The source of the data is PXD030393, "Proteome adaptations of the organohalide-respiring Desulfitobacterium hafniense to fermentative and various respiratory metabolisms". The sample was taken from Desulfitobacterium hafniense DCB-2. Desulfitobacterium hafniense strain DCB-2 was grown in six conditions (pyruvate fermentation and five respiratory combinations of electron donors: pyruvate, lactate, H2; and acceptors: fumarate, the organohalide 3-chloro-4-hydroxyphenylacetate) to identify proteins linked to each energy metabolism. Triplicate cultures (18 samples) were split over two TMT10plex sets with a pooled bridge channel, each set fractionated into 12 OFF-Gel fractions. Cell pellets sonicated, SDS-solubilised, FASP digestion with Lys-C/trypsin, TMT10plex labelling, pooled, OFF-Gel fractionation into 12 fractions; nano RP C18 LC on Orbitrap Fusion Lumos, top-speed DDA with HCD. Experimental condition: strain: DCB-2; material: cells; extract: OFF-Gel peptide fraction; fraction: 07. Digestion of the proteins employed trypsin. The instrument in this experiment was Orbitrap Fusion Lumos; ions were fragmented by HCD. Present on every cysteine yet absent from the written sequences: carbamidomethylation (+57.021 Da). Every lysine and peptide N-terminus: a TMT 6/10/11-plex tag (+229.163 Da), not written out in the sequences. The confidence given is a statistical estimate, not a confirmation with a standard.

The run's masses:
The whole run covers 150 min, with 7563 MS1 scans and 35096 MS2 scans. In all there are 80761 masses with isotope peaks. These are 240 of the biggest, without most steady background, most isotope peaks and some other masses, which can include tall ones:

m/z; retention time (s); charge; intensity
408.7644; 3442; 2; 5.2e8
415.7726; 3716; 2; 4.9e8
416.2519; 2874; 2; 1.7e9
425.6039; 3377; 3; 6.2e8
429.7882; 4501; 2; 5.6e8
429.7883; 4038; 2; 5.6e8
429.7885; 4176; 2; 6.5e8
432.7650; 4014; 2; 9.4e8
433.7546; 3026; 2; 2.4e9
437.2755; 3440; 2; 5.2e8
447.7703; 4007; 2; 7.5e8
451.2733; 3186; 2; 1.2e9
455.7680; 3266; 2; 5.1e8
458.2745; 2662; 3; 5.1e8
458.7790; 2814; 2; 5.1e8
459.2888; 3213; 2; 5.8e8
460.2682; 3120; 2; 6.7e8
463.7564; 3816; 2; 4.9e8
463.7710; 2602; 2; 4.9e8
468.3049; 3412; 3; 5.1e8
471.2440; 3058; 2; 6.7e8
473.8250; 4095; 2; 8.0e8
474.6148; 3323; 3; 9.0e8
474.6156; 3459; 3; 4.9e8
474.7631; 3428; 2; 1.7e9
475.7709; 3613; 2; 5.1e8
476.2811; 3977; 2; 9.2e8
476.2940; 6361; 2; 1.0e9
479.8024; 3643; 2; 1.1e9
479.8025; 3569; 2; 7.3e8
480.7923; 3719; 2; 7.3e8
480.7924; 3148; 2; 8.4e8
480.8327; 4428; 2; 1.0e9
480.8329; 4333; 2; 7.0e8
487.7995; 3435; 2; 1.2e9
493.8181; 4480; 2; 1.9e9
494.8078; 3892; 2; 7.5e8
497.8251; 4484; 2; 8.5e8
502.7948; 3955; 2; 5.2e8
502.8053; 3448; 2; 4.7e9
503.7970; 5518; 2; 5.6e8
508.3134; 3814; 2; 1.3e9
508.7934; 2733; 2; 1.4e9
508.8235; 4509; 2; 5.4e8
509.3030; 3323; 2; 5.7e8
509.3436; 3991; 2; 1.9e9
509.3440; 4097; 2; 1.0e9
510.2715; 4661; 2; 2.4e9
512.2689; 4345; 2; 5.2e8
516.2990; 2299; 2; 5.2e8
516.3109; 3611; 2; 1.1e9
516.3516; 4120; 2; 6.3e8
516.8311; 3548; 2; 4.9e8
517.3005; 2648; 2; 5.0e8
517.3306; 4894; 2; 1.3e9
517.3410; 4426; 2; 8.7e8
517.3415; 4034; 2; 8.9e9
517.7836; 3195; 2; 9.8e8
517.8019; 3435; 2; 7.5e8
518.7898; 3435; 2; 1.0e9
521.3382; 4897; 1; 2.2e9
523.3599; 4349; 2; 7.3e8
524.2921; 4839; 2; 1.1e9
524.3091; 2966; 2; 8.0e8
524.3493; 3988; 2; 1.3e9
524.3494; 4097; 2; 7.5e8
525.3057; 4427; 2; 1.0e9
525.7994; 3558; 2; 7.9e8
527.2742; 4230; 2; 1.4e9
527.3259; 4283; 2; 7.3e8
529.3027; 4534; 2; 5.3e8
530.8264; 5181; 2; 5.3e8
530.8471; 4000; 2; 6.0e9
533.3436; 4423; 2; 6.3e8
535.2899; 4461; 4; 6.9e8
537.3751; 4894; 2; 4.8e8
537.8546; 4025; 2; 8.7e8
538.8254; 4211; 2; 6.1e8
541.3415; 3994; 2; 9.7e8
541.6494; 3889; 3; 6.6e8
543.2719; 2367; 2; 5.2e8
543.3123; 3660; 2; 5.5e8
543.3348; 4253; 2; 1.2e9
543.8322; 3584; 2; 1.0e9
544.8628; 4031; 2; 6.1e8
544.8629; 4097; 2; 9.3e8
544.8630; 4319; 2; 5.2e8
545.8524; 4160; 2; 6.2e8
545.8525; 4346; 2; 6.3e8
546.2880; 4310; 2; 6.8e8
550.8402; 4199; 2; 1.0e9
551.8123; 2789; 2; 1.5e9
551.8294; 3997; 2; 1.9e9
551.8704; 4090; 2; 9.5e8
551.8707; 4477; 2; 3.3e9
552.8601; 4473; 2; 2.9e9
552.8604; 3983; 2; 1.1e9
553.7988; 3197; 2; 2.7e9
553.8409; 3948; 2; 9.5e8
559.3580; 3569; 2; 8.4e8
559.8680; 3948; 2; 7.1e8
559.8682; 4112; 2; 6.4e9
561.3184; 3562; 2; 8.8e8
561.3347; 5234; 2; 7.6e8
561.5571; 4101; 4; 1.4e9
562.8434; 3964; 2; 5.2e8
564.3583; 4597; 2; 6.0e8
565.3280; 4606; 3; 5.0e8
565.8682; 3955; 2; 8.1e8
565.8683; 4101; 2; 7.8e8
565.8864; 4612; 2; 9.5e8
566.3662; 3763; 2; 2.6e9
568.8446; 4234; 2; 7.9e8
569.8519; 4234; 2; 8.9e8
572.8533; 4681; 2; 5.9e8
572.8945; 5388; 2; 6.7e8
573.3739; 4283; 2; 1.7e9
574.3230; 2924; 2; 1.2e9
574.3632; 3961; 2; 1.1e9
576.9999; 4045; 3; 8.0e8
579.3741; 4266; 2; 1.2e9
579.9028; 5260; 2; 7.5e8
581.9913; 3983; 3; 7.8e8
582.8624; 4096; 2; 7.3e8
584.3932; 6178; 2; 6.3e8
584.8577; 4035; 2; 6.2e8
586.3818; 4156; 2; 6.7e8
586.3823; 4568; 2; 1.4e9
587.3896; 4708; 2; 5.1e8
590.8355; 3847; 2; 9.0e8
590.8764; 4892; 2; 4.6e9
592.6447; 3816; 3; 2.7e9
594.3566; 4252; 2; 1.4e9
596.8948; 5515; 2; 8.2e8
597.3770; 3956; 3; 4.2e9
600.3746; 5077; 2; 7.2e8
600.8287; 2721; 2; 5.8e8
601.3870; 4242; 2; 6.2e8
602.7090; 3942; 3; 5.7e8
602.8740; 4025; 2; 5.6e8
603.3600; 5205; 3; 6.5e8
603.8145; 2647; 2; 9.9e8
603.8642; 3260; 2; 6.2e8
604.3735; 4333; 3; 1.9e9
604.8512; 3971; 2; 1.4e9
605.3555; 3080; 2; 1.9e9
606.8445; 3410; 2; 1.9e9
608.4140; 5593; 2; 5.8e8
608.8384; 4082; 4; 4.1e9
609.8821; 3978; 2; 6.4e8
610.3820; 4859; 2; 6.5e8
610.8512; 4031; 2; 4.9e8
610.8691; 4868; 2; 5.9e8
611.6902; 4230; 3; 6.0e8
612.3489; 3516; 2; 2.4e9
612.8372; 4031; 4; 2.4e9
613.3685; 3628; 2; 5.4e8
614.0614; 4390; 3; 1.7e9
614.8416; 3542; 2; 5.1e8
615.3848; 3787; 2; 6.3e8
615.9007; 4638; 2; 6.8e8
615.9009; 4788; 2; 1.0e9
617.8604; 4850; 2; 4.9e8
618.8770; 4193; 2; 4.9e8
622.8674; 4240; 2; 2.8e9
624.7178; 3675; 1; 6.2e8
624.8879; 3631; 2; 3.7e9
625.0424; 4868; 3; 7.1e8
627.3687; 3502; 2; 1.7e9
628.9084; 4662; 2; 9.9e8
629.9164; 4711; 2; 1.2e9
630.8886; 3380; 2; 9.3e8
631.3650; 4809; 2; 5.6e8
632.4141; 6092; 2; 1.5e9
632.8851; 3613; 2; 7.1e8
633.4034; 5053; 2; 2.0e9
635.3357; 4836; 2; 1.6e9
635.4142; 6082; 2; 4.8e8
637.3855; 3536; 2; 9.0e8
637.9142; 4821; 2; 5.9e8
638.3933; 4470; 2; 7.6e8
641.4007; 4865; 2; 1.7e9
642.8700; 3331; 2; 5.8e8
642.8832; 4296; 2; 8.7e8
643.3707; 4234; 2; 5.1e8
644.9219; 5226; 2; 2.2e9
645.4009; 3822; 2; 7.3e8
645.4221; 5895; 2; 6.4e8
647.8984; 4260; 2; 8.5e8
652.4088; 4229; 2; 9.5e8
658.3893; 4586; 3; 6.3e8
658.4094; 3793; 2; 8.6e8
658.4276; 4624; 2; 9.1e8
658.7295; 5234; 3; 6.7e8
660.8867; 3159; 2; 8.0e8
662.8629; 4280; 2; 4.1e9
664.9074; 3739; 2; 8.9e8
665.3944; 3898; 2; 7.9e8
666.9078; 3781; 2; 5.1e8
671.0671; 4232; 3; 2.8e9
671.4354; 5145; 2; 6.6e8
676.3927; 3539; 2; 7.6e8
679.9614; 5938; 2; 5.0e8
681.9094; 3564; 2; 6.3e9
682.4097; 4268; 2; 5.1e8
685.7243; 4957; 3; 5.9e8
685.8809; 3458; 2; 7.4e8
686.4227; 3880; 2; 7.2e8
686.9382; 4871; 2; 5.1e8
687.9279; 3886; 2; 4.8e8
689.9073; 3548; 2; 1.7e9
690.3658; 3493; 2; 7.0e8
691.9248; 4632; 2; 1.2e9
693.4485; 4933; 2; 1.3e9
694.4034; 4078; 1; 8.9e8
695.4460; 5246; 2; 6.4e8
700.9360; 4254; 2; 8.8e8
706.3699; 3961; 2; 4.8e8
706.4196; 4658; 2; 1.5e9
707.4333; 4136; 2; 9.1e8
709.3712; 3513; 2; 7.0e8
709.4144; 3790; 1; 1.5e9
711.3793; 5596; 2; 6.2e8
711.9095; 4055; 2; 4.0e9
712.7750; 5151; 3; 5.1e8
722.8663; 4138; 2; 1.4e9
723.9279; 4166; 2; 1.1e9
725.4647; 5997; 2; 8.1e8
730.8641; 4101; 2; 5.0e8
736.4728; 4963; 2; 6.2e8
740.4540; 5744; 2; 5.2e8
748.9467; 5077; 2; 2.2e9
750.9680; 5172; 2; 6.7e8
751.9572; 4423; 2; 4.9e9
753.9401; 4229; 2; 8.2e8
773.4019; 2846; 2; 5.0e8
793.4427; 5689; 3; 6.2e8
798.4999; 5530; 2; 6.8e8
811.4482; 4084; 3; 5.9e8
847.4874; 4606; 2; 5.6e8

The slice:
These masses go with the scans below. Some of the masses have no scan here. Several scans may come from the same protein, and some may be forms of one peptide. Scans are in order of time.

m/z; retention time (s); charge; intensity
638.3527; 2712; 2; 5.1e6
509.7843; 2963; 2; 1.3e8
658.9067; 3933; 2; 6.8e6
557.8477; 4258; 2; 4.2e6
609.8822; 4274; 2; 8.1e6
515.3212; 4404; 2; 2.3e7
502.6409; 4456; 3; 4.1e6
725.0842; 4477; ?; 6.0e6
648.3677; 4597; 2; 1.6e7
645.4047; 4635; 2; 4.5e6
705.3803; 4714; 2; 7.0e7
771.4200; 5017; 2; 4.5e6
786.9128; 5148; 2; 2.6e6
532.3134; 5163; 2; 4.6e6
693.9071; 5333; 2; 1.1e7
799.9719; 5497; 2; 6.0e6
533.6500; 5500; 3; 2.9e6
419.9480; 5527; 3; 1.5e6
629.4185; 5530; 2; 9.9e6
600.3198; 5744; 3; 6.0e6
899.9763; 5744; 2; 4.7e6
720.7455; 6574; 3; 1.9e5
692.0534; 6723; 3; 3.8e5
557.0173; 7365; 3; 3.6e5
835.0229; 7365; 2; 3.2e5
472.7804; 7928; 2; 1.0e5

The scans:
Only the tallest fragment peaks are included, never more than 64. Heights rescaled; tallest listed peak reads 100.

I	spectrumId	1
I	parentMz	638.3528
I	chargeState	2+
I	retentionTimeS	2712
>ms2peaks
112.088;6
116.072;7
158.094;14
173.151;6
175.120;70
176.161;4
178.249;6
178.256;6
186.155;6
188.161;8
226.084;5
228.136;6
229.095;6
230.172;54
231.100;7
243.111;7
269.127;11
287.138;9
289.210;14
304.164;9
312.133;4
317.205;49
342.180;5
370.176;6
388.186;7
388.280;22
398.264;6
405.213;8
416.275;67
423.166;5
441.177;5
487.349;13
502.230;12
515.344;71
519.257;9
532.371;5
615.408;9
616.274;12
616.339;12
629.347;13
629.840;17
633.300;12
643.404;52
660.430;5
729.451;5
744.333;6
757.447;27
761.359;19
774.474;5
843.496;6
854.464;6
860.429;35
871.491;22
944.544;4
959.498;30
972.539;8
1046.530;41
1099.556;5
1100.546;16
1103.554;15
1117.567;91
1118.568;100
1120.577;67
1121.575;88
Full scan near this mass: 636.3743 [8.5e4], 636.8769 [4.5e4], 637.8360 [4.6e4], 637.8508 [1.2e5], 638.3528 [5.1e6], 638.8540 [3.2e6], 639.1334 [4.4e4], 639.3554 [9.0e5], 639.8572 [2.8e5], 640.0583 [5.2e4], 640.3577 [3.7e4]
Best candidate: SVVQNNTER
Confidence in the match: near certain, 99%
Protein: ATP-dependent DNA helicase (Dhaf_1514, B8FP41)
Peak annotations: 112.088 [imm(R-NH3)]; 158.094 [y1-NH3]; 175.120 [y1]; 228.136 [int VQ]; 229.095 [int NN]; 230.172 [tag ion]; 231.100 [int TE]; 243.111 [int QN]; 287.138 [y2-NH3]; 289.210 [a1]; 304.164 [y2]; 317.205 [b1]; 342.180 [int VQN]; 388.186 [y3-NH3]; 388.280 [a2]; 398.264 [b2-H2O]; 405.213 [y3]; 416.275 [b2]; 487.349 [a3]; 502.230 [y4-NH3]; 515.344 [b3]; 519.257 [y4]; 615.408 [a4]; 616.274 [y5-NH3]; 629.347 [precursor-H2O²⁺]; 629.840 [precursor-NH3²⁺]; 633.300 [y5]; 643.404 [b4]; 729.451 [a5]; 744.333 [y6-NH3]; 757.447 [b5]; 761.359 [y6]; 843.496 [a6]; 854.464 [b6-NH3]; 860.429 [y7]; 871.491 [b6]; 944.544 [a7]; 959.498 [y8]; 972.539 [b7]

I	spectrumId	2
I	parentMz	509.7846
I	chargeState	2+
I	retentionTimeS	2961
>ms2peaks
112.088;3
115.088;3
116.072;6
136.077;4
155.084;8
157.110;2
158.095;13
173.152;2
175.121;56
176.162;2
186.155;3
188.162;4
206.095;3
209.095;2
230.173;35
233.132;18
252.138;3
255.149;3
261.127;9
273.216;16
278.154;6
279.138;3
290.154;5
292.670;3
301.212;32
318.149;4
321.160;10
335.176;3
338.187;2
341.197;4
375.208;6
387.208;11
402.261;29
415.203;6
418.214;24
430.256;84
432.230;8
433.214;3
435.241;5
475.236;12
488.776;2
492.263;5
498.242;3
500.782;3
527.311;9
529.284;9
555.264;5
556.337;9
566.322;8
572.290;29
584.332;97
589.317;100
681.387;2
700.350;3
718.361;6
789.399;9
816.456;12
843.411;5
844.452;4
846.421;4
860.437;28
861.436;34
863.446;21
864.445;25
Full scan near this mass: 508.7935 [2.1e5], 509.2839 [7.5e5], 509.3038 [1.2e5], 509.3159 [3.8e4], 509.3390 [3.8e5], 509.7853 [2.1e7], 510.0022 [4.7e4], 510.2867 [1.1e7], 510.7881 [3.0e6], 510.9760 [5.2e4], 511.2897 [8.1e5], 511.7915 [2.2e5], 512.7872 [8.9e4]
Best candidate: AEPGPYR
Confidence in the match: near certain, 99%
Protein: Uncharacterized protein (Dhaf_4042, B8FT36)
Peak annotations: 112.088 [imm(R-NH3)]; 136.077 [imm(Y)]; 155.084 [int PG]; 157.110 [y1-H2O]; 158.095 [y1-NH3]; 175.121 [y1]; 230.173 [tag ion]; 233.132 [int PY-CO]; 252.138 [int PGP]; 261.127 [int PY]; 273.216 [a1]; 301.212 [b1]; 318.149 [int GPY]; 321.160 [y2-NH3]; 338.187 [y2]; 402.261 [a2]; 415.203 [int PGPY]; 418.214 [y3-NH3]; 430.256 [b2]; 435.241 [y3]; 475.236 [y4-NH3]; 492.263 [y4]; 500.782 [precursor-H2O²⁺]; 527.311 [b3]; 556.337 [a4]; 566.322 [b4-H2O]; 572.290 [y5-NH3]; 584.332 [b4]; 589.317 [y5]; 681.387 [b5]; 700.350 [y6-H2O]; 718.361 [y6]; 816.456 [a6]; 844.452 [b6]

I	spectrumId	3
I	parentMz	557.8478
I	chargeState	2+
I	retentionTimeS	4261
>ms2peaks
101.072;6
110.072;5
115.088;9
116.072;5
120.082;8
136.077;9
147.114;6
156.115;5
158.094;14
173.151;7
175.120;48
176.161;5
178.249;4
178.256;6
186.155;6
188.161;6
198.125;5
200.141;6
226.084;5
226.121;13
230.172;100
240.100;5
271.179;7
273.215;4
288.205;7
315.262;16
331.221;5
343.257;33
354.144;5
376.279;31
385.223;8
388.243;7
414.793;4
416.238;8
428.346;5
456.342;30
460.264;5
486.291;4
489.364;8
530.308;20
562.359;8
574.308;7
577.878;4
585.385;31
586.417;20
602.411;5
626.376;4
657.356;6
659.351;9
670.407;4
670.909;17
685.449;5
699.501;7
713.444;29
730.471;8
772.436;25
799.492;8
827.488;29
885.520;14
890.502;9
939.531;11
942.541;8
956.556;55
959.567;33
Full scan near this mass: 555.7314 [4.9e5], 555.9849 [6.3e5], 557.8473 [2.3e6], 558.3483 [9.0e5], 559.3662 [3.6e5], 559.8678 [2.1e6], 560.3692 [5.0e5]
Best candidate: LIEQNLR
Confidence in the match: near certain, 99%
Protein: GAF modulated sigma54 specific transcriptional regulator, Fis family (Dhaf_3148, B8G1B8)
Peak annotations: 101.072 [imm(Q)]; 158.094 [y1-NH3]; 175.120 [y1]; 230.172 [tag ion]; 271.179 [y2-NH3]; 288.205 [y2]; 315.262 [a1]; 343.257 [b1]; 385.223 [y3-NH3]; 428.346 [a2]; 456.342 [b2]; 530.308 [y4]; 585.385 [b3]; 659.351 [y5]; 685.449 [a4]; 713.444 [b4]; 772.436 [y6]; 799.492 [a5]; 827.488 [b5]

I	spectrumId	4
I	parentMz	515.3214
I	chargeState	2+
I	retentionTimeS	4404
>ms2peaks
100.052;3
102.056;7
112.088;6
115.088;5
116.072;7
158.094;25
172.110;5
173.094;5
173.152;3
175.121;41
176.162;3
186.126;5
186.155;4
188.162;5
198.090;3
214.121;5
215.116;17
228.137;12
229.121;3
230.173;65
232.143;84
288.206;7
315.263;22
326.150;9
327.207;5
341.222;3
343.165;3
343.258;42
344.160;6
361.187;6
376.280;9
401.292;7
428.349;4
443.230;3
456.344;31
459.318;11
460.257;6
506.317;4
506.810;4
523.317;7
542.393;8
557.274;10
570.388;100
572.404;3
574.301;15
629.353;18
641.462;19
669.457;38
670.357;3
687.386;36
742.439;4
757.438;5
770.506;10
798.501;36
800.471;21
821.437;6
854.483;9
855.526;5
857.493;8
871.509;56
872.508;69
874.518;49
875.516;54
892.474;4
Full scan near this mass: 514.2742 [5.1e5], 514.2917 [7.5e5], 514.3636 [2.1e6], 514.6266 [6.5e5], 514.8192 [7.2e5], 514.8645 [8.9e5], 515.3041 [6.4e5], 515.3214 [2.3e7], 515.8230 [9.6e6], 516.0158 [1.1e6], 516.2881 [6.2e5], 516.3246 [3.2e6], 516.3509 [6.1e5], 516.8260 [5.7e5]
Best candidate: LLNVEGR
Confidence in the match: near certain, 99%
Protein: ATP-dependent DNA helicase (Dhaf_1514, B8FP41)
Peak annotations: 102.056 [imm(E)]; 112.088 [imm(R-NH3)]; 158.094 [y1-NH3]; 175.121 [y1]; 186.126 [int NV-CO]; 214.121 [int NV]; 215.116 [y2-NH3]; 228.137 [int LN]; 229.121 [int VE]; 230.173 [tag ion]; 232.143 [y2]; 315.263 [a1]; 327.207 [int LNV]; 343.165 [int NVE]; 343.258 [b1]; 344.160 [y3-NH3]; 361.187 [y3]; 428.349 [a2]; 443.230 [y4-NH3]; 456.344 [b2]; 460.257 [y4]; 506.317 [precursor-H2O²⁺]; 506.810 [precursor-NH3²⁺]; 542.393 [a3]; 557.274 [y5-NH3]; 570.388 [b3]; 574.301 [y5]; 641.462 [a4]; 669.457 [b4]; 670.357 [y6-NH3]; 687.386 [y6]; 770.506 [a5]; 798.501 [b5]; 855.526 [b6]

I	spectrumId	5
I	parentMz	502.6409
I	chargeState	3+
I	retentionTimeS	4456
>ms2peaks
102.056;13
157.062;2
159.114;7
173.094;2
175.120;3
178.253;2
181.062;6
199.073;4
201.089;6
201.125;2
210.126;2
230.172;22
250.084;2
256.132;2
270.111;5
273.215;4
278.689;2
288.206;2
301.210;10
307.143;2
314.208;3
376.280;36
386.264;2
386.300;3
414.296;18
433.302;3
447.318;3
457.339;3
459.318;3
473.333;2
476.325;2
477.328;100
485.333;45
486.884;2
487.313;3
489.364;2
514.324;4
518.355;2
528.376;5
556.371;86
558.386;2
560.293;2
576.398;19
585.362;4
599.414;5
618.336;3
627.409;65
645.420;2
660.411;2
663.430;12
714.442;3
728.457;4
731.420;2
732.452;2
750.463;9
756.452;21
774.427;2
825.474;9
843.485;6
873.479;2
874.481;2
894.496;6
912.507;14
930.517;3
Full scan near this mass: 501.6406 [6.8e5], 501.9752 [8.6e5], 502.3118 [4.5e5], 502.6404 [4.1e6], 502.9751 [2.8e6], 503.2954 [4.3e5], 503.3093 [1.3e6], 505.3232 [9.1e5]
Best candidate: ALAAAESSVTK
Confidence in the match: near certain, 99%
Protein: ATP-dependent DNA helicase (Dhaf_1514, B8FP41)
Peak annotations: 102.056 [imm(E)]; 173.094 [int AE-CO]; 201.089 [int AE]; 201.125 [int VT]; 230.172 [tag ion]; 273.215 [a1]; 301.210 [b1]; 376.280 [y1]; 386.300 [a2]; 414.296 [b2]; 457.339 [a3]; 459.318 [y2-H2O]; 477.328 [y2]; 485.333 [b3]; 528.376 [a4]; 556.371 [b4]; 558.386 [y3-H2O]; 576.398 [y3]; 599.414 [a5]; 627.409 [b5]; 645.420 [y4-H2O]; 663.430 [y4]; 728.457 [a6]; 732.452 [y5-H2O]; 750.463 [y5]; 756.452 [b6]; 825.474 [b7-H2O]; 843.485 [b7]; 912.507 [b8-H2O]; 930.517 [b8]

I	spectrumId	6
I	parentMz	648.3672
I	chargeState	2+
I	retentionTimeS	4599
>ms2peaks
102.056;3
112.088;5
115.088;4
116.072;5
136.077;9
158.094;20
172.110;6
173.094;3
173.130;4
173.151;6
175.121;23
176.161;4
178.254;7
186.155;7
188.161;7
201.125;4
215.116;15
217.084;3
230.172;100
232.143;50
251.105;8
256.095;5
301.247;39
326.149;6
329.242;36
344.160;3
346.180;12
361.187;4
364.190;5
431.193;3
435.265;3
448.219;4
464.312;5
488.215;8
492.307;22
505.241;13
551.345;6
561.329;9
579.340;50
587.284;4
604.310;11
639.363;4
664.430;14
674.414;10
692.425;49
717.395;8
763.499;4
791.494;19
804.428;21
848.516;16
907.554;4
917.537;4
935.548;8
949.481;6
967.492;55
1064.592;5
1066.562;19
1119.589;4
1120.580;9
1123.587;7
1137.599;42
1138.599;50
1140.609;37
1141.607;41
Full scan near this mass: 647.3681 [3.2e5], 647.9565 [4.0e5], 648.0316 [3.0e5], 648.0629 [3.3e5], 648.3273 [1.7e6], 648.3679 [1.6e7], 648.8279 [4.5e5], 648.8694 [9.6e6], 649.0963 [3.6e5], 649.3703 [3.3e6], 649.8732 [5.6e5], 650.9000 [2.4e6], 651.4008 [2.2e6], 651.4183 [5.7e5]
Best candidate: VYSLVGSEGR
Confidence in the match: near certain, 99%
Protein: ATP-dependent DNA helicase (Dhaf_1514, B8FP41)
Peak annotations: 102.056 [imm(E)]; 112.088 [imm(R-NH3)]; 136.077 [imm(Y)]; 158.094 [y1-NH3]; 173.130 [int SL-CO]; 175.121 [y1]; 201.125 [int SL]; 215.116 [y2-NH3]; 217.084 [int SE]; 230.172 [tag ion]; 232.143 [y2]; 251.105 [int YS]; 301.247 [a1]; 329.242 [b1]; 344.160 [y3-NH3]; 346.180 [int YSL-H2O]; 361.187 [y3]; 364.190 [int YSL]; 431.193 [y4-NH3]; 448.219 [y4]; 464.312 [a2]; 488.215 [y5-NH3]; 492.307 [b2]; 505.241 [y5]; 551.345 [a3]; 561.329 [b3-H2O]; 579.340 [b3]; 587.284 [y6-NH3]; 604.310 [y6]; 639.363 [precursor-H2O²⁺]; 664.430 [a4]; 674.414 [b4-H2O]; 692.425 [b4]; 717.395 [y7]; 763.499 [a5]; 791.494 [b5]; 804.428 [y8]; 848.516 [b6]; 907.554 [a7]; 917.537 [b7-H2O]; 935.548 [b7]; 949.481 [y9-H2O]; 967.492 [y9]; 1064.592 [b8]

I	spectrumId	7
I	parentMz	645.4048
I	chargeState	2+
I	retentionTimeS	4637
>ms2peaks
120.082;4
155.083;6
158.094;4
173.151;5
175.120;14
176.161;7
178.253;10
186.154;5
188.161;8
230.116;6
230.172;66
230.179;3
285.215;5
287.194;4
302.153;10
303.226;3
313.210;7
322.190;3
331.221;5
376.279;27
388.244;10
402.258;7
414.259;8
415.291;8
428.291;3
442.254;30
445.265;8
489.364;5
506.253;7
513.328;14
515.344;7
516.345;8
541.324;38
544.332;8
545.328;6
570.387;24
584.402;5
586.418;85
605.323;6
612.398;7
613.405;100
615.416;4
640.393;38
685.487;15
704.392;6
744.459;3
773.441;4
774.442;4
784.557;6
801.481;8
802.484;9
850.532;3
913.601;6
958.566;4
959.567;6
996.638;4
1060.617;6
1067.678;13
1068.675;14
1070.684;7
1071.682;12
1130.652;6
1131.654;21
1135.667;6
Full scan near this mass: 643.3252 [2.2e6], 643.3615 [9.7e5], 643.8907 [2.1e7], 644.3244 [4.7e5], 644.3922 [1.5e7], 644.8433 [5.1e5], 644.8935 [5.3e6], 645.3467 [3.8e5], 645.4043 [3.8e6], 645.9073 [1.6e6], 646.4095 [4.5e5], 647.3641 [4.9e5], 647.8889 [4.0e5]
Best candidate: M[Oxidation]EVVPLK
Confidence in the match: near certain, 99%
Protein: Cys-tRNA(Pro)/Cys-tRNA(Cys) deacylase (Dhaf_4879, B8G0D7)
Peak annotations: 230.172 [tag ion]; 376.279 [y1]; 442.254 [b2-CH4SO]; 489.364 [y2]; 506.253 [b2]; 541.324 [b3-CH4SO]; 586.418 [y3]; 605.323 [b3]; 613.405 [precursor-CH4SO²⁺]; 640.393 [b4-CH4SO]; 685.487 [y4]; 704.392 [b4]; 784.557 [y5]; 850.532 [b6-CH4SO]; 913.601 [y6]

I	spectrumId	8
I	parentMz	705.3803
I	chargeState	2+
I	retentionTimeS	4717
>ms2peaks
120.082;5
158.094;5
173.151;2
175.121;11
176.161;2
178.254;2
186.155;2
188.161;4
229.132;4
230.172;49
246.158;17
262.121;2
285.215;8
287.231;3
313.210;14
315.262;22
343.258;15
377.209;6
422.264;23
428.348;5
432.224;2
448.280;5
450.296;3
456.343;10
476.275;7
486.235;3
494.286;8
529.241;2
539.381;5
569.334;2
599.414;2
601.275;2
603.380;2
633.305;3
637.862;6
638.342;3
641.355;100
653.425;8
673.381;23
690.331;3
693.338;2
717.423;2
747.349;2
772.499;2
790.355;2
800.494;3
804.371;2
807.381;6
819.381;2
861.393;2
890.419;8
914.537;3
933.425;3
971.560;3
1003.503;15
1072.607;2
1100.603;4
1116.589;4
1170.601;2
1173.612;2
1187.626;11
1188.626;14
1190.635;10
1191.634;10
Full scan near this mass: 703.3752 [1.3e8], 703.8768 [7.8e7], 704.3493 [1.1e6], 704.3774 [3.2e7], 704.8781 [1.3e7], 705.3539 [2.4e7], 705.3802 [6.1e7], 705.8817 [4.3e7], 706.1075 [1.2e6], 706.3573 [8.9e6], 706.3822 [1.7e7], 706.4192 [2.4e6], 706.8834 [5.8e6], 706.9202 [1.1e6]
Best candidate: ILM[Oxidation]NFNGEAR
Confidence in the match: near certain, 99%
Protein: Small ribosomal subunit protein bS6 (rpsF, B8G0J4)
Peak annotations: 120.082 [imm(F)]; 158.094 [y1-NH3]; 175.121 [y1]; 229.132 [y2-NH3]; 230.172 [tag ion]; 246.158 [y2]; 315.262 [a1]; 343.258 [b1]; 428.348 [a2]; 432.224 [y4]; 456.343 [b2]; 529.241 [y5-NH3]; 539.381 [b3-CH4SO]; 603.380 [b3]; 653.425 [b4-CH4SO]; 673.381 [precursor-CH4SO²⁺]; 693.338 [y6]; 717.423 [b4]; 790.355 [y7-NH3]; 800.494 [b5-CH4SO]; 807.381 [y7]; 890.419 [y8-CH4SO]; 914.537 [b6-CH4SO]; 971.560 [b7-CH4SO]; 1003.503 [y9-CH4SO]; 1100.603 [b8-CH4SO]

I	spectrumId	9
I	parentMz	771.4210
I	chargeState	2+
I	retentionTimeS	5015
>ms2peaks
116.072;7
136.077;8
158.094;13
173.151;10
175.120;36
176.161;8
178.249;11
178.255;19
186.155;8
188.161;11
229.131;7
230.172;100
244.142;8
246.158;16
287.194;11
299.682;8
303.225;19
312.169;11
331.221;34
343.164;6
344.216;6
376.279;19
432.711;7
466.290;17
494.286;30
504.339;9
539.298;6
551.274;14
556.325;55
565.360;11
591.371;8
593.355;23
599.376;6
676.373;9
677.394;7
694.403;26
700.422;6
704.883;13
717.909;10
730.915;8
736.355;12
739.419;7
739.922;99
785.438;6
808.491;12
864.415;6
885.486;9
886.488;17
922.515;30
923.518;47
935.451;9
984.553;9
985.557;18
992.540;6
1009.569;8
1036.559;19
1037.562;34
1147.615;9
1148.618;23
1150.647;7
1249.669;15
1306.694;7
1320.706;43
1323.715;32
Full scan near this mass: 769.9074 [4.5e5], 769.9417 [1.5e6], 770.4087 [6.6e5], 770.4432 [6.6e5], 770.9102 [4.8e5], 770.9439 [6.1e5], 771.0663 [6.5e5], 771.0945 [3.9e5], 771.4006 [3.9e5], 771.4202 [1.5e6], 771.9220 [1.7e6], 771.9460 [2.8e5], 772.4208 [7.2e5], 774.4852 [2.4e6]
Best candidate: TYVTLDNLM[Oxidation]AR
Confidence in the match: near certain, 99%
Protein: GTP-binding protein (Dhaf_4096, B8FTL3)
Peak annotations: 136.077 [imm(Y)]; 158.094 [y1-NH3]; 175.120 [y1]; 229.131 [y2-NH3]; 230.172 [tag ion]; 246.158 [y2]; 303.225 [a1]; 331.221 [b1]; 343.164 [int LDN]; 466.290 [a2]; 494.286 [b2]; 556.325 [y5-CH4SO]; 565.360 [a3]; 593.355 [b3]; 694.403 [b4]; 739.419 [precursor-CH4SO²⁺]; 885.486 [y8-CH4SO]; 922.515 [b6]; 984.553 [y9-CH4SO]; 1036.559 [b7]; 1147.615 [y10-CH4SO]

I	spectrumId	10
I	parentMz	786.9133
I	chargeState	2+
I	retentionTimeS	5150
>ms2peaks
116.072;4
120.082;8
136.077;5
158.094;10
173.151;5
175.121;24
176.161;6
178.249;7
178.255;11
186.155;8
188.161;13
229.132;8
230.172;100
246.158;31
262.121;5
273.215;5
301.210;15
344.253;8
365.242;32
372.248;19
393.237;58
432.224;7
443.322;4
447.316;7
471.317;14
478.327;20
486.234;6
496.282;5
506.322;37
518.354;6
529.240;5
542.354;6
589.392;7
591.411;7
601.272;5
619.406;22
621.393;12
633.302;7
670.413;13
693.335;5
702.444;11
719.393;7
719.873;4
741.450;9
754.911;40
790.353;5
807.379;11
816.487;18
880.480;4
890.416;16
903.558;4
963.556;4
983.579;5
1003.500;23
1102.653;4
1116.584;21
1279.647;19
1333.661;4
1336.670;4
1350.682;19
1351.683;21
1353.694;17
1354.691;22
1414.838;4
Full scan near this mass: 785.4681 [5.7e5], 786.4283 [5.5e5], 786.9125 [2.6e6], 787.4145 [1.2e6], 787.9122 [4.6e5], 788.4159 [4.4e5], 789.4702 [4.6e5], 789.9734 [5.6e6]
Against scan 8, the neutral mass is about 163.07 Da heavier. The peaks in common include that scan's y1, y2, y4, y6 and y7. Moved by the same mass: that scan's b1 to 506.322 (b2 here), b2 to 619.406 (b3 here), b4 to 880.480 (b5 here).
Best candidate: YILM[Oxidation]NFNGEAR
Confidence in the match: near certain, 99%
Protein: Small ribosomal subunit protein bS6 (rpsF, B8G0J4)
Peak annotations: 120.082 [imm(F)]; 136.077 [imm(Y)]; 158.094 [y1-NH3]; 175.121 [y1]; 229.132 [y2-NH3]; 230.172 [tag ion]; 246.158 [y2]; 365.242 [a1]; 393.237 [b1]; 432.224 [y4]; 478.327 [a2]; 506.322 [b2]; 529.240 [y5-NH3]; 591.411 [a3]; 619.406 [b3]; 693.335 [y6]; 702.444 [b4-CH4SO]; 754.911 [precursor-CH4SO²⁺]; 790.353 [y7-NH3]; 807.379 [y7]; 816.487 [b5-CH4SO]; 880.480 [b5]; 890.416 [y8-CH4SO]; 963.556 [b6-CH4SO]; 1003.500 [y9-CH4SO]; 1116.584 [y10-CH4SO]

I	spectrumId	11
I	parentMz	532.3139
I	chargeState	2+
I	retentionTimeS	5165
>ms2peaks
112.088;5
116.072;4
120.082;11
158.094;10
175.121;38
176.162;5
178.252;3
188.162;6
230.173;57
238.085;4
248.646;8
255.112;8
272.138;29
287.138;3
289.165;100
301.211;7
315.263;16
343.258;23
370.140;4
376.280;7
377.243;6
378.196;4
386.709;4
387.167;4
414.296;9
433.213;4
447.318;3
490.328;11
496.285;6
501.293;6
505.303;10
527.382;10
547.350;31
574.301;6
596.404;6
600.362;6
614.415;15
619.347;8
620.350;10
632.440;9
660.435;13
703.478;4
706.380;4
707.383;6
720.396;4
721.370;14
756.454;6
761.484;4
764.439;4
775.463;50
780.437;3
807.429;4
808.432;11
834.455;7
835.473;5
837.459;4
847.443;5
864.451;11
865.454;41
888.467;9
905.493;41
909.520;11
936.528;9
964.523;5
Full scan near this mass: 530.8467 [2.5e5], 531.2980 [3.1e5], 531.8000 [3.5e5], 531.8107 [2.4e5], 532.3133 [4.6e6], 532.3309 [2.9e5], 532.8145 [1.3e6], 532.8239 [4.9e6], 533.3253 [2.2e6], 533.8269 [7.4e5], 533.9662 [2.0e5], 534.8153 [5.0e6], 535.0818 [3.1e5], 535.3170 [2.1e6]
Best candidate: LFGLDNR
Confidence in the match: near certain, 99%
Protein: Uncharacterized protein (Dhaf_4671, B8FXR7)
Peak annotations: 112.088 [imm(R-NH3)]; 120.082 [imm(F)]; 158.094 [y1-NH3]; 175.121 [y1]; 230.173 [tag ion]; 272.138 [y2-NH3]; 289.165 [y2]; 315.263 [a1]; 343.258 [b1]; 387.167 [y3-NH3]; 433.213 [int FGLD]; 490.328 [b2]; 547.350 [b3]; 574.301 [y5]; 632.440 [a4]; 660.435 [b4]; 721.370 [y6]; 775.463 [b5]

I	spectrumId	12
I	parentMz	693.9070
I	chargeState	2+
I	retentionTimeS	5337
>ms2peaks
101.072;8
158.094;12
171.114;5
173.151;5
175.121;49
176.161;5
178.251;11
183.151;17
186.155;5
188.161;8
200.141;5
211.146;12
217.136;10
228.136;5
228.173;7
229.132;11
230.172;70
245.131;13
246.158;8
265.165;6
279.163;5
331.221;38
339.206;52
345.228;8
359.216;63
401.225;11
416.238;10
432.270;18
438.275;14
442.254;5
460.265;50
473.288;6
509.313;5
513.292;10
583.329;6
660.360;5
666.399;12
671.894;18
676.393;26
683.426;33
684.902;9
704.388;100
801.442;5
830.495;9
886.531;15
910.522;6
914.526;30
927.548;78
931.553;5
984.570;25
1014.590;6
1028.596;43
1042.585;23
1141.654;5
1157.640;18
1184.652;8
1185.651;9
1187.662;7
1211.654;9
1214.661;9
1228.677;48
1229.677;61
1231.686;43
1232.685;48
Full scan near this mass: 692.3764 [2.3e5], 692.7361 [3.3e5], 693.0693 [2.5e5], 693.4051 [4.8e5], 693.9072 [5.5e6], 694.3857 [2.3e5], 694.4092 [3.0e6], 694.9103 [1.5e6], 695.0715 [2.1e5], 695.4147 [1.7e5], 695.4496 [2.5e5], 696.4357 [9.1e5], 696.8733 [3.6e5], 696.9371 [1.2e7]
Best candidate: ETPFPLQVAR
Confidence in the match: near certain, 99%
Protein: Uncharacterized protein (Dhaf_2184, B8FSK7)
Peak annotations: 101.072 [imm(Q)]; 158.094 [y1-NH3]; 171.114 [int VA]; 175.121 [y1]; 183.151 [int PL-CO]; 200.141 [int QV-CO]; 211.146 [int PL]; 217.136 [int PF-CO]; 228.136 [int QV]; 229.132 [y2-NH3]; 230.172 [tag ion]; 245.131 [int PF]; 246.158 [y2]; 331.221 [a1]; 339.206 [int PLQ]; 345.228 [y3]; 359.216 [b1]; 432.270 [a2]; 438.275 [int PLQV]; 442.254 [b2-H2O]; 460.265 [b2]; 473.288 [y4]; 509.313 [int PLQVA]; 583.329 [int PFPLQ]; 666.399 [y6-NH3]; 676.393 [a4]; 683.426 [y6]; 684.902 [precursor-H2O²⁺]; 704.388 [b4]; 801.442 [b5]; 830.495 [y7]; 886.531 [a6]; 910.522 [y8-NH3]; 914.526 [b6]; 927.548 [y8]; 1014.590 [a7]; 1028.596 [y9]; 1042.585 [b7]; 1141.654 [b8]

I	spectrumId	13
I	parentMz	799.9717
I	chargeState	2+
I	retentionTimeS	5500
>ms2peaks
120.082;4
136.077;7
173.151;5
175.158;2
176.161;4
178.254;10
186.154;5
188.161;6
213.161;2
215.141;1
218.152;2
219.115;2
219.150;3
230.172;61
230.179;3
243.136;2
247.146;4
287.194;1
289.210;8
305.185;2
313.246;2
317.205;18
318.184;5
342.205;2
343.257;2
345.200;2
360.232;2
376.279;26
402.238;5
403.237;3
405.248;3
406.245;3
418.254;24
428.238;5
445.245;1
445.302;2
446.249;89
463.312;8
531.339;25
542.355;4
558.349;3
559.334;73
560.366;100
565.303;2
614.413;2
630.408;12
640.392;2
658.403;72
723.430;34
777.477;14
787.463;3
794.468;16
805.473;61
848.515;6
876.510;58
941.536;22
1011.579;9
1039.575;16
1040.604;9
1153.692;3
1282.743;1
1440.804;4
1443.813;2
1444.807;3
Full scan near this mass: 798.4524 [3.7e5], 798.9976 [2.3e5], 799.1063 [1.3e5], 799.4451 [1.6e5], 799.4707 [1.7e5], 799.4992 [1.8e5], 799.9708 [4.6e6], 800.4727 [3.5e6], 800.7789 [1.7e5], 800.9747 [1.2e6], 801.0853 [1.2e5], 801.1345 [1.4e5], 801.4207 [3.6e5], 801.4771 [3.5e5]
Best candidate: SEIVFAYPSK
Confidence in the match: near certain, 99%
Protein: Uncharacterized protein (Dhaf_2184, B8FSK7)
Peak annotations: 120.082 [imm(F)]; 136.077 [imm(Y)]; 213.161 [int IV]; 215.141 [int EI-CO]; 219.115 [int FA]; 219.150 [int VF-CO]; 230.172 [tag ion]; 243.136 [int EI]; 247.146 [int VF]; 289.210 [a1]; 317.205 [b1]; 318.184 [int VFA]; 342.205 [int EIV]; 360.232 [int IVF]; 376.279 [y1]; 418.254 [a2]; 428.238 [b2-H2O]; 445.302 [y2-H2O]; 446.249 [b2]; 463.312 [y2]; 531.339 [a3]; 542.355 [y3-H2O]; 559.334 [b3]; 560.366 [y3]; 630.408 [a4]; 640.392 [b4-H2O]; 658.403 [b4]; 723.430 [y4]; 777.477 [a5]; 787.463 [b5-H2O]; 794.468 [y5]; 805.473 [b5]; 848.515 [a6]; 876.510 [b6]; 941.536 [y6]; 1011.579 [a7]; 1039.575 [b7]; 1040.604 [y7]; 1153.692 [y8]; 1282.743 [y9]

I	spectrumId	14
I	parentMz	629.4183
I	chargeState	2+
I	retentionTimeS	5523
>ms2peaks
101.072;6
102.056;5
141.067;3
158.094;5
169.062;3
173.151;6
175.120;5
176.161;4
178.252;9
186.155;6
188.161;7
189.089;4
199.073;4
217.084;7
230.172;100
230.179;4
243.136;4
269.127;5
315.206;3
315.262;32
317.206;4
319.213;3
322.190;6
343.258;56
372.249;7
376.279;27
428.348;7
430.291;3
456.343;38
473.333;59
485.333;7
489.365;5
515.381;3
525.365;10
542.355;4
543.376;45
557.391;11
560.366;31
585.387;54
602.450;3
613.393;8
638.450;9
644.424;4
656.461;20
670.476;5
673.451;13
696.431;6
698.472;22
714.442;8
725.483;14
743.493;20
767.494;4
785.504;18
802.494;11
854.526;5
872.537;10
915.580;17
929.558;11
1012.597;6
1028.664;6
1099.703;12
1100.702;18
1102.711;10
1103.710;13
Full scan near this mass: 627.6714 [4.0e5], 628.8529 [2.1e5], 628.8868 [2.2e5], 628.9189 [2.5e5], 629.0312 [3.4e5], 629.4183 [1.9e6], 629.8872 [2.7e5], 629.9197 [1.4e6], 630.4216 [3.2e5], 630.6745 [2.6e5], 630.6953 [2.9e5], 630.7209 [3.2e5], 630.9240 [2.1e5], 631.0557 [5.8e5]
Best candidate: LLEISPK
Confidence in the match: near certain, 99%
Protein: Uncharacterized protein (Dhaf_2184, B8FSK7)
Peak annotations: 102.056 [imm(E)]; 230.172 [tag ion]; 243.136 [int LE]; 315.262 [a1]; 343.258 [b1]; 376.279 [y1]; 428.348 [a2]; 456.343 [b2]; 473.333 [y2]; 542.355 [y3-H2O]; 557.391 [a3]; 560.366 [y3]; 585.387 [b3]; 670.476 [a4]; 673.451 [y4]; 698.472 [b4]; 767.494 [b5-H2O]; 785.504 [b5]; 802.494 [y5]; 915.580 [y6]

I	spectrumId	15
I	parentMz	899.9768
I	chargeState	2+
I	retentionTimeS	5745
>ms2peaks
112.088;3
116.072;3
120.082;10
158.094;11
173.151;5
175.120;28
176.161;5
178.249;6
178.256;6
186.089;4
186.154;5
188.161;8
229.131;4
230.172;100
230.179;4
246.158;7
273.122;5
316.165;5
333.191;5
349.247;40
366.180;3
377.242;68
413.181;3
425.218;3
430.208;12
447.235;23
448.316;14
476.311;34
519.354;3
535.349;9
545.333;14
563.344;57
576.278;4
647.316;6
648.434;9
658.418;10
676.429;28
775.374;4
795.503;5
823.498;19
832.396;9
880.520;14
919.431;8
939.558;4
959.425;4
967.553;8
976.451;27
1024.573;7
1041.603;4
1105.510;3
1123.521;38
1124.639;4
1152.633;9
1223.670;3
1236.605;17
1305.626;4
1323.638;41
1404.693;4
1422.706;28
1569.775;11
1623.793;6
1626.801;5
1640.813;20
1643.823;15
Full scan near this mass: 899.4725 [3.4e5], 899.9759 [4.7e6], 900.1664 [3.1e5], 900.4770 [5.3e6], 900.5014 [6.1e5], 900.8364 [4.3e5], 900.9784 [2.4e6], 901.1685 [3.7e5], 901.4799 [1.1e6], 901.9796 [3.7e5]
Best candidate: FVSIFGSGQAENSAR
Confidence in the match: near certain, 99%
Protein: Uncharacterized protein (Dhaf_2184, B8FSK7)
Peak annotations: 112.088 [imm(R-NH3)]; 120.082 [imm(F)]; 158.094 [y1-NH3]; 175.120 [y1]; 186.089 [int GQ]; 229.131 [y2-NH3]; 230.172 [tag ion]; 246.158 [y2]; 273.122 [int SGQ]; 316.165 [y3-NH3]; 333.191 [y3]; 349.247 [a1]; 377.242 [b1]; 430.208 [y4-NH3]; 447.235 [y4]; 448.316 [a2]; 476.311 [b2]; 535.349 [a3]; 545.333 [b3-H2O]; 563.344 [b3]; 576.278 [y5]; 647.316 [y6]; 648.434 [a4]; 658.418 [b4-H2O]; 676.429 [b4]; 775.374 [y7]; 795.503 [a5]; 823.498 [b5]; 832.396 [y8]; 880.520 [b6]; 919.431 [y9]; 939.558 [a7]; 959.425 [y10-NH3]; 967.553 [b7]; 976.451 [y10]; 1024.573 [b8]; 1105.510 [y11-H2O]; 1123.521 [y11]; 1124.639 [a9]; 1152.633 [b9]; 1223.670 [b10]; 1236.605 [y12]; 1305.626 [y13-H2O]; 1323.638 [y13]; 1404.693 [y14-H2O]; 1422.706 [y14]

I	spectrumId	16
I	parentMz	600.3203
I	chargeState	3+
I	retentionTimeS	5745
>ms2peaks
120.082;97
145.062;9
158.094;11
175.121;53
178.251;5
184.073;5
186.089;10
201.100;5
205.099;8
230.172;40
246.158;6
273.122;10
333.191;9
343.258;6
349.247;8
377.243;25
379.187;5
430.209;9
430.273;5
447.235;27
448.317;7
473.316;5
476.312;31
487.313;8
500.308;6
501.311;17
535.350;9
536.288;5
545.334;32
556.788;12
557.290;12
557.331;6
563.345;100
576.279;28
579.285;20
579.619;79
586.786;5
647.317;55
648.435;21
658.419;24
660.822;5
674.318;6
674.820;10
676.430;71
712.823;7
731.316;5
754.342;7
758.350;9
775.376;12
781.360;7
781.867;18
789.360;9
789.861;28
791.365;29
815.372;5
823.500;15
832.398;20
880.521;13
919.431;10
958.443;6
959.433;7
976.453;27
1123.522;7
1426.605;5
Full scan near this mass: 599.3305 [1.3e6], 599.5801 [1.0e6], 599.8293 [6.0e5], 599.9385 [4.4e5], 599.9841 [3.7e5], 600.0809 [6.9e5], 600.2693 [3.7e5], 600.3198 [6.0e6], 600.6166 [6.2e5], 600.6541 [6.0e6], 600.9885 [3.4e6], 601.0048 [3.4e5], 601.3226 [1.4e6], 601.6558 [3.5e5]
The same neutral mass as scan 15, at another charge and at about the same time. The peaks in common include that scan's y4, y5, y6, y7, y8, y9, y10 and y11.
Best candidate: FVSIFGSGQAENSAR
Confidence in the match: near certain, 99%
Protein: Uncharacterized protein (Dhaf_2184, B8FSK7)
Peak annotations: 120.082 [imm(F)]; 145.062 [int GS]; 158.094 [y1-NH3]; 175.121 [y1]; 186.089 [int GQ]; 205.099 [int FG]; 230.172 [tag ion]; 246.158 [y2]; 273.122 [int SGQ]; 333.191 [y3]; 349.247 [a1]; 377.243 [b1]; 379.187 [y7-H2O²⁺]; 430.209 [y4-NH3]; 447.235 [y4]; 448.317 [a2]; 476.312 [b2]; 535.350 [a3]; 545.334 [b3-H2O]; 563.345 [b3]; 576.279 [y5]; 647.317 [y6]; 648.435 [a4]; 658.419 [b4-H2O]; 676.430 [b4]; 758.350 [y7-NH3]; 775.376 [y7]; 815.372 [y8-NH3]; 823.500 [b5]; 832.398 [y8]; 880.521 [b6]; 919.431 [y9]; 958.443 [y10-H2O]; 959.433 [y10-NH3]; 976.453 [y10]; 1123.522 [y11]

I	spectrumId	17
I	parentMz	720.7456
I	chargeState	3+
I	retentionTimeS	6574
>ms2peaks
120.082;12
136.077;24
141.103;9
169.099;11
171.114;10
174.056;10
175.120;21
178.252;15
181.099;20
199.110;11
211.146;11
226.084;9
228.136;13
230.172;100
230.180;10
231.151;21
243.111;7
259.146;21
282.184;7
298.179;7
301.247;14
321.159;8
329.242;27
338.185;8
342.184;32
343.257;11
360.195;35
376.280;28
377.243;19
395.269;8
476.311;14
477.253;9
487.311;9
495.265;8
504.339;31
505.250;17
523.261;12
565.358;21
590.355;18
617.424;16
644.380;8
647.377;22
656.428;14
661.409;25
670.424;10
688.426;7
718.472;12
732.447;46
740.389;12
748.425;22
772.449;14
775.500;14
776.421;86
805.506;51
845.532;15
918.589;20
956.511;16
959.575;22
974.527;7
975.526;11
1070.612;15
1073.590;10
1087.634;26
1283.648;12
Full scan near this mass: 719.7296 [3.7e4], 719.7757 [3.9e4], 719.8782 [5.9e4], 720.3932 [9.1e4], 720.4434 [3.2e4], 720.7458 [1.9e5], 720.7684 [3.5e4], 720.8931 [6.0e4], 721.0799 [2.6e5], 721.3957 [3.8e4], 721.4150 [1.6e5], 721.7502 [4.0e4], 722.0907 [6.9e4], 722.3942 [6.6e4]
Best candidate: FVNGEPTVQNIAPLIYR
Confidence in the match: near certain, 99%
Protein: GAF modulated sigma54 specific transcriptional regulator, Fis family (Dhaf_3148, B8G1B8)
Peak annotations: 120.082 [imm(F)]; 136.077 [imm(Y)]; 175.120 [y1]; 230.172 [tag ion]; 282.184 [int IAP]; 298.179 [int PTV]; 321.159 [y2-NH3]; 338.185 [y2]; 377.243 [b1]; 395.269 [int IAPL]; 476.311 [b2]; 590.355 [b3]; 644.380 [y11²⁺]; 647.377 [b4]; 661.409 [y5]; 732.447 [y6]; 748.425 [y13-H2O²⁺]; 776.421 [b5]; 845.532 [y7]; 956.511 [b7-H2O]; 959.575 [y8]; 974.527 [b7]; 1070.612 [y9-NH3]; 1073.590 [b8]; 1087.634 [y9]

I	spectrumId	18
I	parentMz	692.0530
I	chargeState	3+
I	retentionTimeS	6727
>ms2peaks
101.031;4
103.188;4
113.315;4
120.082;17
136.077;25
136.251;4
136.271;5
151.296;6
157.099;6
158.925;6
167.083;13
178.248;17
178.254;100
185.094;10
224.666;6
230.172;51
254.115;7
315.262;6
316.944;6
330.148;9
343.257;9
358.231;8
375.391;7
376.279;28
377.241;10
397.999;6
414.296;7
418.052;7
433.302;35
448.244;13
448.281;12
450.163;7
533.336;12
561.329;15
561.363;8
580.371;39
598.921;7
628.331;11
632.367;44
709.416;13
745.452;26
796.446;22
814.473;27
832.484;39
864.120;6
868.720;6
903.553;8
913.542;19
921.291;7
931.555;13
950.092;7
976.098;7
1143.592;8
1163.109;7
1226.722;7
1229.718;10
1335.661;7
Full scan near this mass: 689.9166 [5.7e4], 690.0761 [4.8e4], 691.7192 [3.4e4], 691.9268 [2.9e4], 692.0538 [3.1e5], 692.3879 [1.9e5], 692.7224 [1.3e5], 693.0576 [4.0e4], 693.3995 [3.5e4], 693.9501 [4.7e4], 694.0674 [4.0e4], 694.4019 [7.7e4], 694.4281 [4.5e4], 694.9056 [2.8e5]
Best candidate: W[Dioxidation]LAISVPSYSEFGK
Confidence in the match: very likely, 90%
Protein: Uncharacterized protein (Dhaf_4671, B8FXR7)
Peak annotations: 120.082 [imm(F)]; 136.077 [imm(Y)]; 157.099 [int PS-CO]; 167.083 [int PS-H2O]; 185.094 [int PS]; 230.172 [tag ion]; 376.279 [y1]; 433.302 [y2]; 448.244 [b1]; 533.336 [a2]; 561.329 [b2]; 580.371 [y3]; 632.367 [b3]; 709.416 [y4]; 745.452 [b4]; 796.446 [y5]; 814.473 [b5-H2O]; 832.484 [b5]; 903.553 [a6]; 913.542 [b6-H2O]; 931.555 [b6]; 1143.592 [y8]

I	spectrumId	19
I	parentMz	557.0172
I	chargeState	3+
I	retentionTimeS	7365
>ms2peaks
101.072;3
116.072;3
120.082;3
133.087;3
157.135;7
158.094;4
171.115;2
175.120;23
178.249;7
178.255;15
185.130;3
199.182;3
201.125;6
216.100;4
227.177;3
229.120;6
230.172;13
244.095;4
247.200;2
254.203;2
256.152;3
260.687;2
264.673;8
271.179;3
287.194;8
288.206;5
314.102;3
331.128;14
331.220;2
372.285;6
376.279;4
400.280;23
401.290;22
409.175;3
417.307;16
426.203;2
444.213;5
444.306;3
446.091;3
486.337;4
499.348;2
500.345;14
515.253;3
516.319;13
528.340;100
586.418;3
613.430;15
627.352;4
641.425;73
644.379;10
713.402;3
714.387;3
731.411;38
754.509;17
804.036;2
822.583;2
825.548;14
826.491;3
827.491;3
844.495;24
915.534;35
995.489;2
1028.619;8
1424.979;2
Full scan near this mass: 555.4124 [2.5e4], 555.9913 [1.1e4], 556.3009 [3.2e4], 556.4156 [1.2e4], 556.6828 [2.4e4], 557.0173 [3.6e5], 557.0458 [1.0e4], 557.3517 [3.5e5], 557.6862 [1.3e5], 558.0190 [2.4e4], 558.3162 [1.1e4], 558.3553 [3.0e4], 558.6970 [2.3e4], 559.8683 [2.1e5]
Best candidate: GLQILALSQDLLR
Confidence in the match: near certain, 99%
Protein: Cys-tRNA(Pro)/Cys-tRNA(Cys) deacylase (Dhaf_4879, B8G0D7)
Peak annotations: 101.072 [imm(Q)]; 157.135 [int LA-CO]; 158.094 [y1-NH3]; 175.120 [y1]; 185.130 [int LA]; 199.182 [int IL-CO]; 201.125 [int LS]; 216.100 [int SQ]; 227.177 [int IL]; 229.120 [int DL]; 230.172 [tag ion]; 244.095 [int QD]; 271.179 [y2-NH3]; 287.194 [b1]; 288.206 [y2]; 331.128 [int SQD]; 372.285 [a2]; 400.280 [b2]; 401.290 [y3]; 444.213 [int LSQD]; 500.345 [a3]; 516.319 [y4]; 528.340 [b3]; 613.430 [a4]; 627.352 [y5-NH3]; 641.425 [b4]; 644.379 [y5]; 713.402 [y6-H2O]; 714.387 [y6-NH3]; 731.411 [y6]; 754.509 [b5]; 825.548 [b6]; 826.491 [y7-H2O]; 827.491 [y7-H2O M+1]; 844.495 [y7]; 915.534 [y8]; 1028.619 [y9]

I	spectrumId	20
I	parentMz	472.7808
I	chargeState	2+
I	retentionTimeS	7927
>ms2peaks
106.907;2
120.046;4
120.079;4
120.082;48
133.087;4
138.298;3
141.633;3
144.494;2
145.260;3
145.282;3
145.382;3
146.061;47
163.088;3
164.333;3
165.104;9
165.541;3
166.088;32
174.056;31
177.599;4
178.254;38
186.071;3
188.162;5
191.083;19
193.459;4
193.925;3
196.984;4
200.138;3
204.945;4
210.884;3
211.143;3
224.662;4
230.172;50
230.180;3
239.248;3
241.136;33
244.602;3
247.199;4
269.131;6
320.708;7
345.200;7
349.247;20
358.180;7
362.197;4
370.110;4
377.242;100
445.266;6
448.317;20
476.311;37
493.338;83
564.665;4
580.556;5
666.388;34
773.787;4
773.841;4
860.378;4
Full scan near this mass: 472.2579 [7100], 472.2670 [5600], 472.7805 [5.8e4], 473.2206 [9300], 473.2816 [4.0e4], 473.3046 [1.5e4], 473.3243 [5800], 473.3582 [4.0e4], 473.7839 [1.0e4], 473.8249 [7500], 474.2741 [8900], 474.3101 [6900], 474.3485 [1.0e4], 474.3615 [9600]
Best candidate: unidentified

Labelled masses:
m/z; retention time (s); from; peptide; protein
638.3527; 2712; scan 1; SVVQNNTER; ATP-dependent DNA helicase (B8FP41)
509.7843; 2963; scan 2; AEPGPYR; Uncharacterized protein (B8FT36)
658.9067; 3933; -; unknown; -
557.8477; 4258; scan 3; LIEQNLR; GAF modulated sigma54 specific transcriptional regulator, Fis family (B8G1B8)
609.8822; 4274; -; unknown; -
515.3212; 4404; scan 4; LLNVEGR; ATP-dependent DNA helicase (B8FP41)
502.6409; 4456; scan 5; ALAAAESSVTK; ATP-dependent DNA helicase (B8FP41)
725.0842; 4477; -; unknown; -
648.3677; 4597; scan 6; VYSLVGSEGR; ATP-dependent DNA helicase (B8FP41)
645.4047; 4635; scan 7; M[Oxidation]EVVPLK; Cys-tRNA(Pro)/Cys-tRNA(Cys) deacylase (B8G0D7)
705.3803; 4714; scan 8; ILM[Oxidation]NFNGEAR; rpsF
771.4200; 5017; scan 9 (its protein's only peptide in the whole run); TYVTLDNLM[Oxidation]AR; GTP-binding protein (B8FTL3) (rests on one peptide)
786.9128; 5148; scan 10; YILM[Oxidation]NFNGEAR; rpsF
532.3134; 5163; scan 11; LFGLDNR; Uncharacterized protein (B8FXR7)
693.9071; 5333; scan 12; ETPFPLQVAR; Uncharacterized protein (B8FSK7)
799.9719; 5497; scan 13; SEIVFAYPSK; Uncharacterized protein (B8FSK7)
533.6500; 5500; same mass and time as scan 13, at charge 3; SEIVFAYPSK; Uncharacterized protein (B8FSK7)
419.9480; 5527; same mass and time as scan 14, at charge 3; LLEISPK; Uncharacterized protein (B8FSK7)
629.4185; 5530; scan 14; LLEISPK; Uncharacterized protein (B8FSK7)
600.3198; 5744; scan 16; FVSIFGSGQAENSAR; Uncharacterized protein (B8FSK7)
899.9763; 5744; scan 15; FVSIFGSGQAENSAR; Uncharacterized protein (B8FSK7)
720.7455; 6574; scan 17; FVNGEPTVQNIAPLIYR; GAF modulated sigma54 specific transcriptional regulator, Fis family (B8G1B8)
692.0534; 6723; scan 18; W[Dioxidation]LAISVPSYSEFGK; Uncharacterized protein (B8FXR7)
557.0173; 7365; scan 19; GLQILALSQDLLR; Cys-tRNA(Pro)/Cys-tRNA(Cys) deacylase (B8G0D7)
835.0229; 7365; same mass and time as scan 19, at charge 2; GLQILALSQDLLR; Cys-tRNA(Pro)/Cys-tRNA(Cys) deacylase (B8G0D7)
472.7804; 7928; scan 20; unknown; -

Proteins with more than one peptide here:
- Scans 1, 4, 5 and 6: 4 peptides of ATP-dependent DNA helicase (Dhaf_1514, B8FP41). These scans cover residues 70-79, 293-301, 338-344 and 469-479 of its 755 residues.
- Scans 3 and 17: 2 peptides of GAF modulated sigma54 specific transcriptional regulator, Fis family (Dhaf_3148, B8G1B8). These scans cover residues 10-26 and 192-198 of its 628 residues.
- Scans 7 and 19: 2 peptides of Cys-tRNA(Pro)/Cys-tRNA(Cys) deacylase (Dhaf_4879, B8G0D7). These scans cover residues 87-93 and 137-149 of its 162 residues.
- Scans 8 and 10: 2 peptides of Small ribosomal subunit protein bS6 (rpsF, B8G0J4). These scans cover residues 60-70 of its 95 residues.
- Scans 11 and 18: 2 peptides of Uncharacterized protein (Dhaf_4671, B8FXR7). These scans cover residues 51-64 and 207-213 of its 449 residues.
- Scans 12, 13, 14, 15 and 16: 4 peptides of Uncharacterized protein (Dhaf_2184, B8FSK7). These scans cover residues 337-368 and 445-454 of its 709 residues.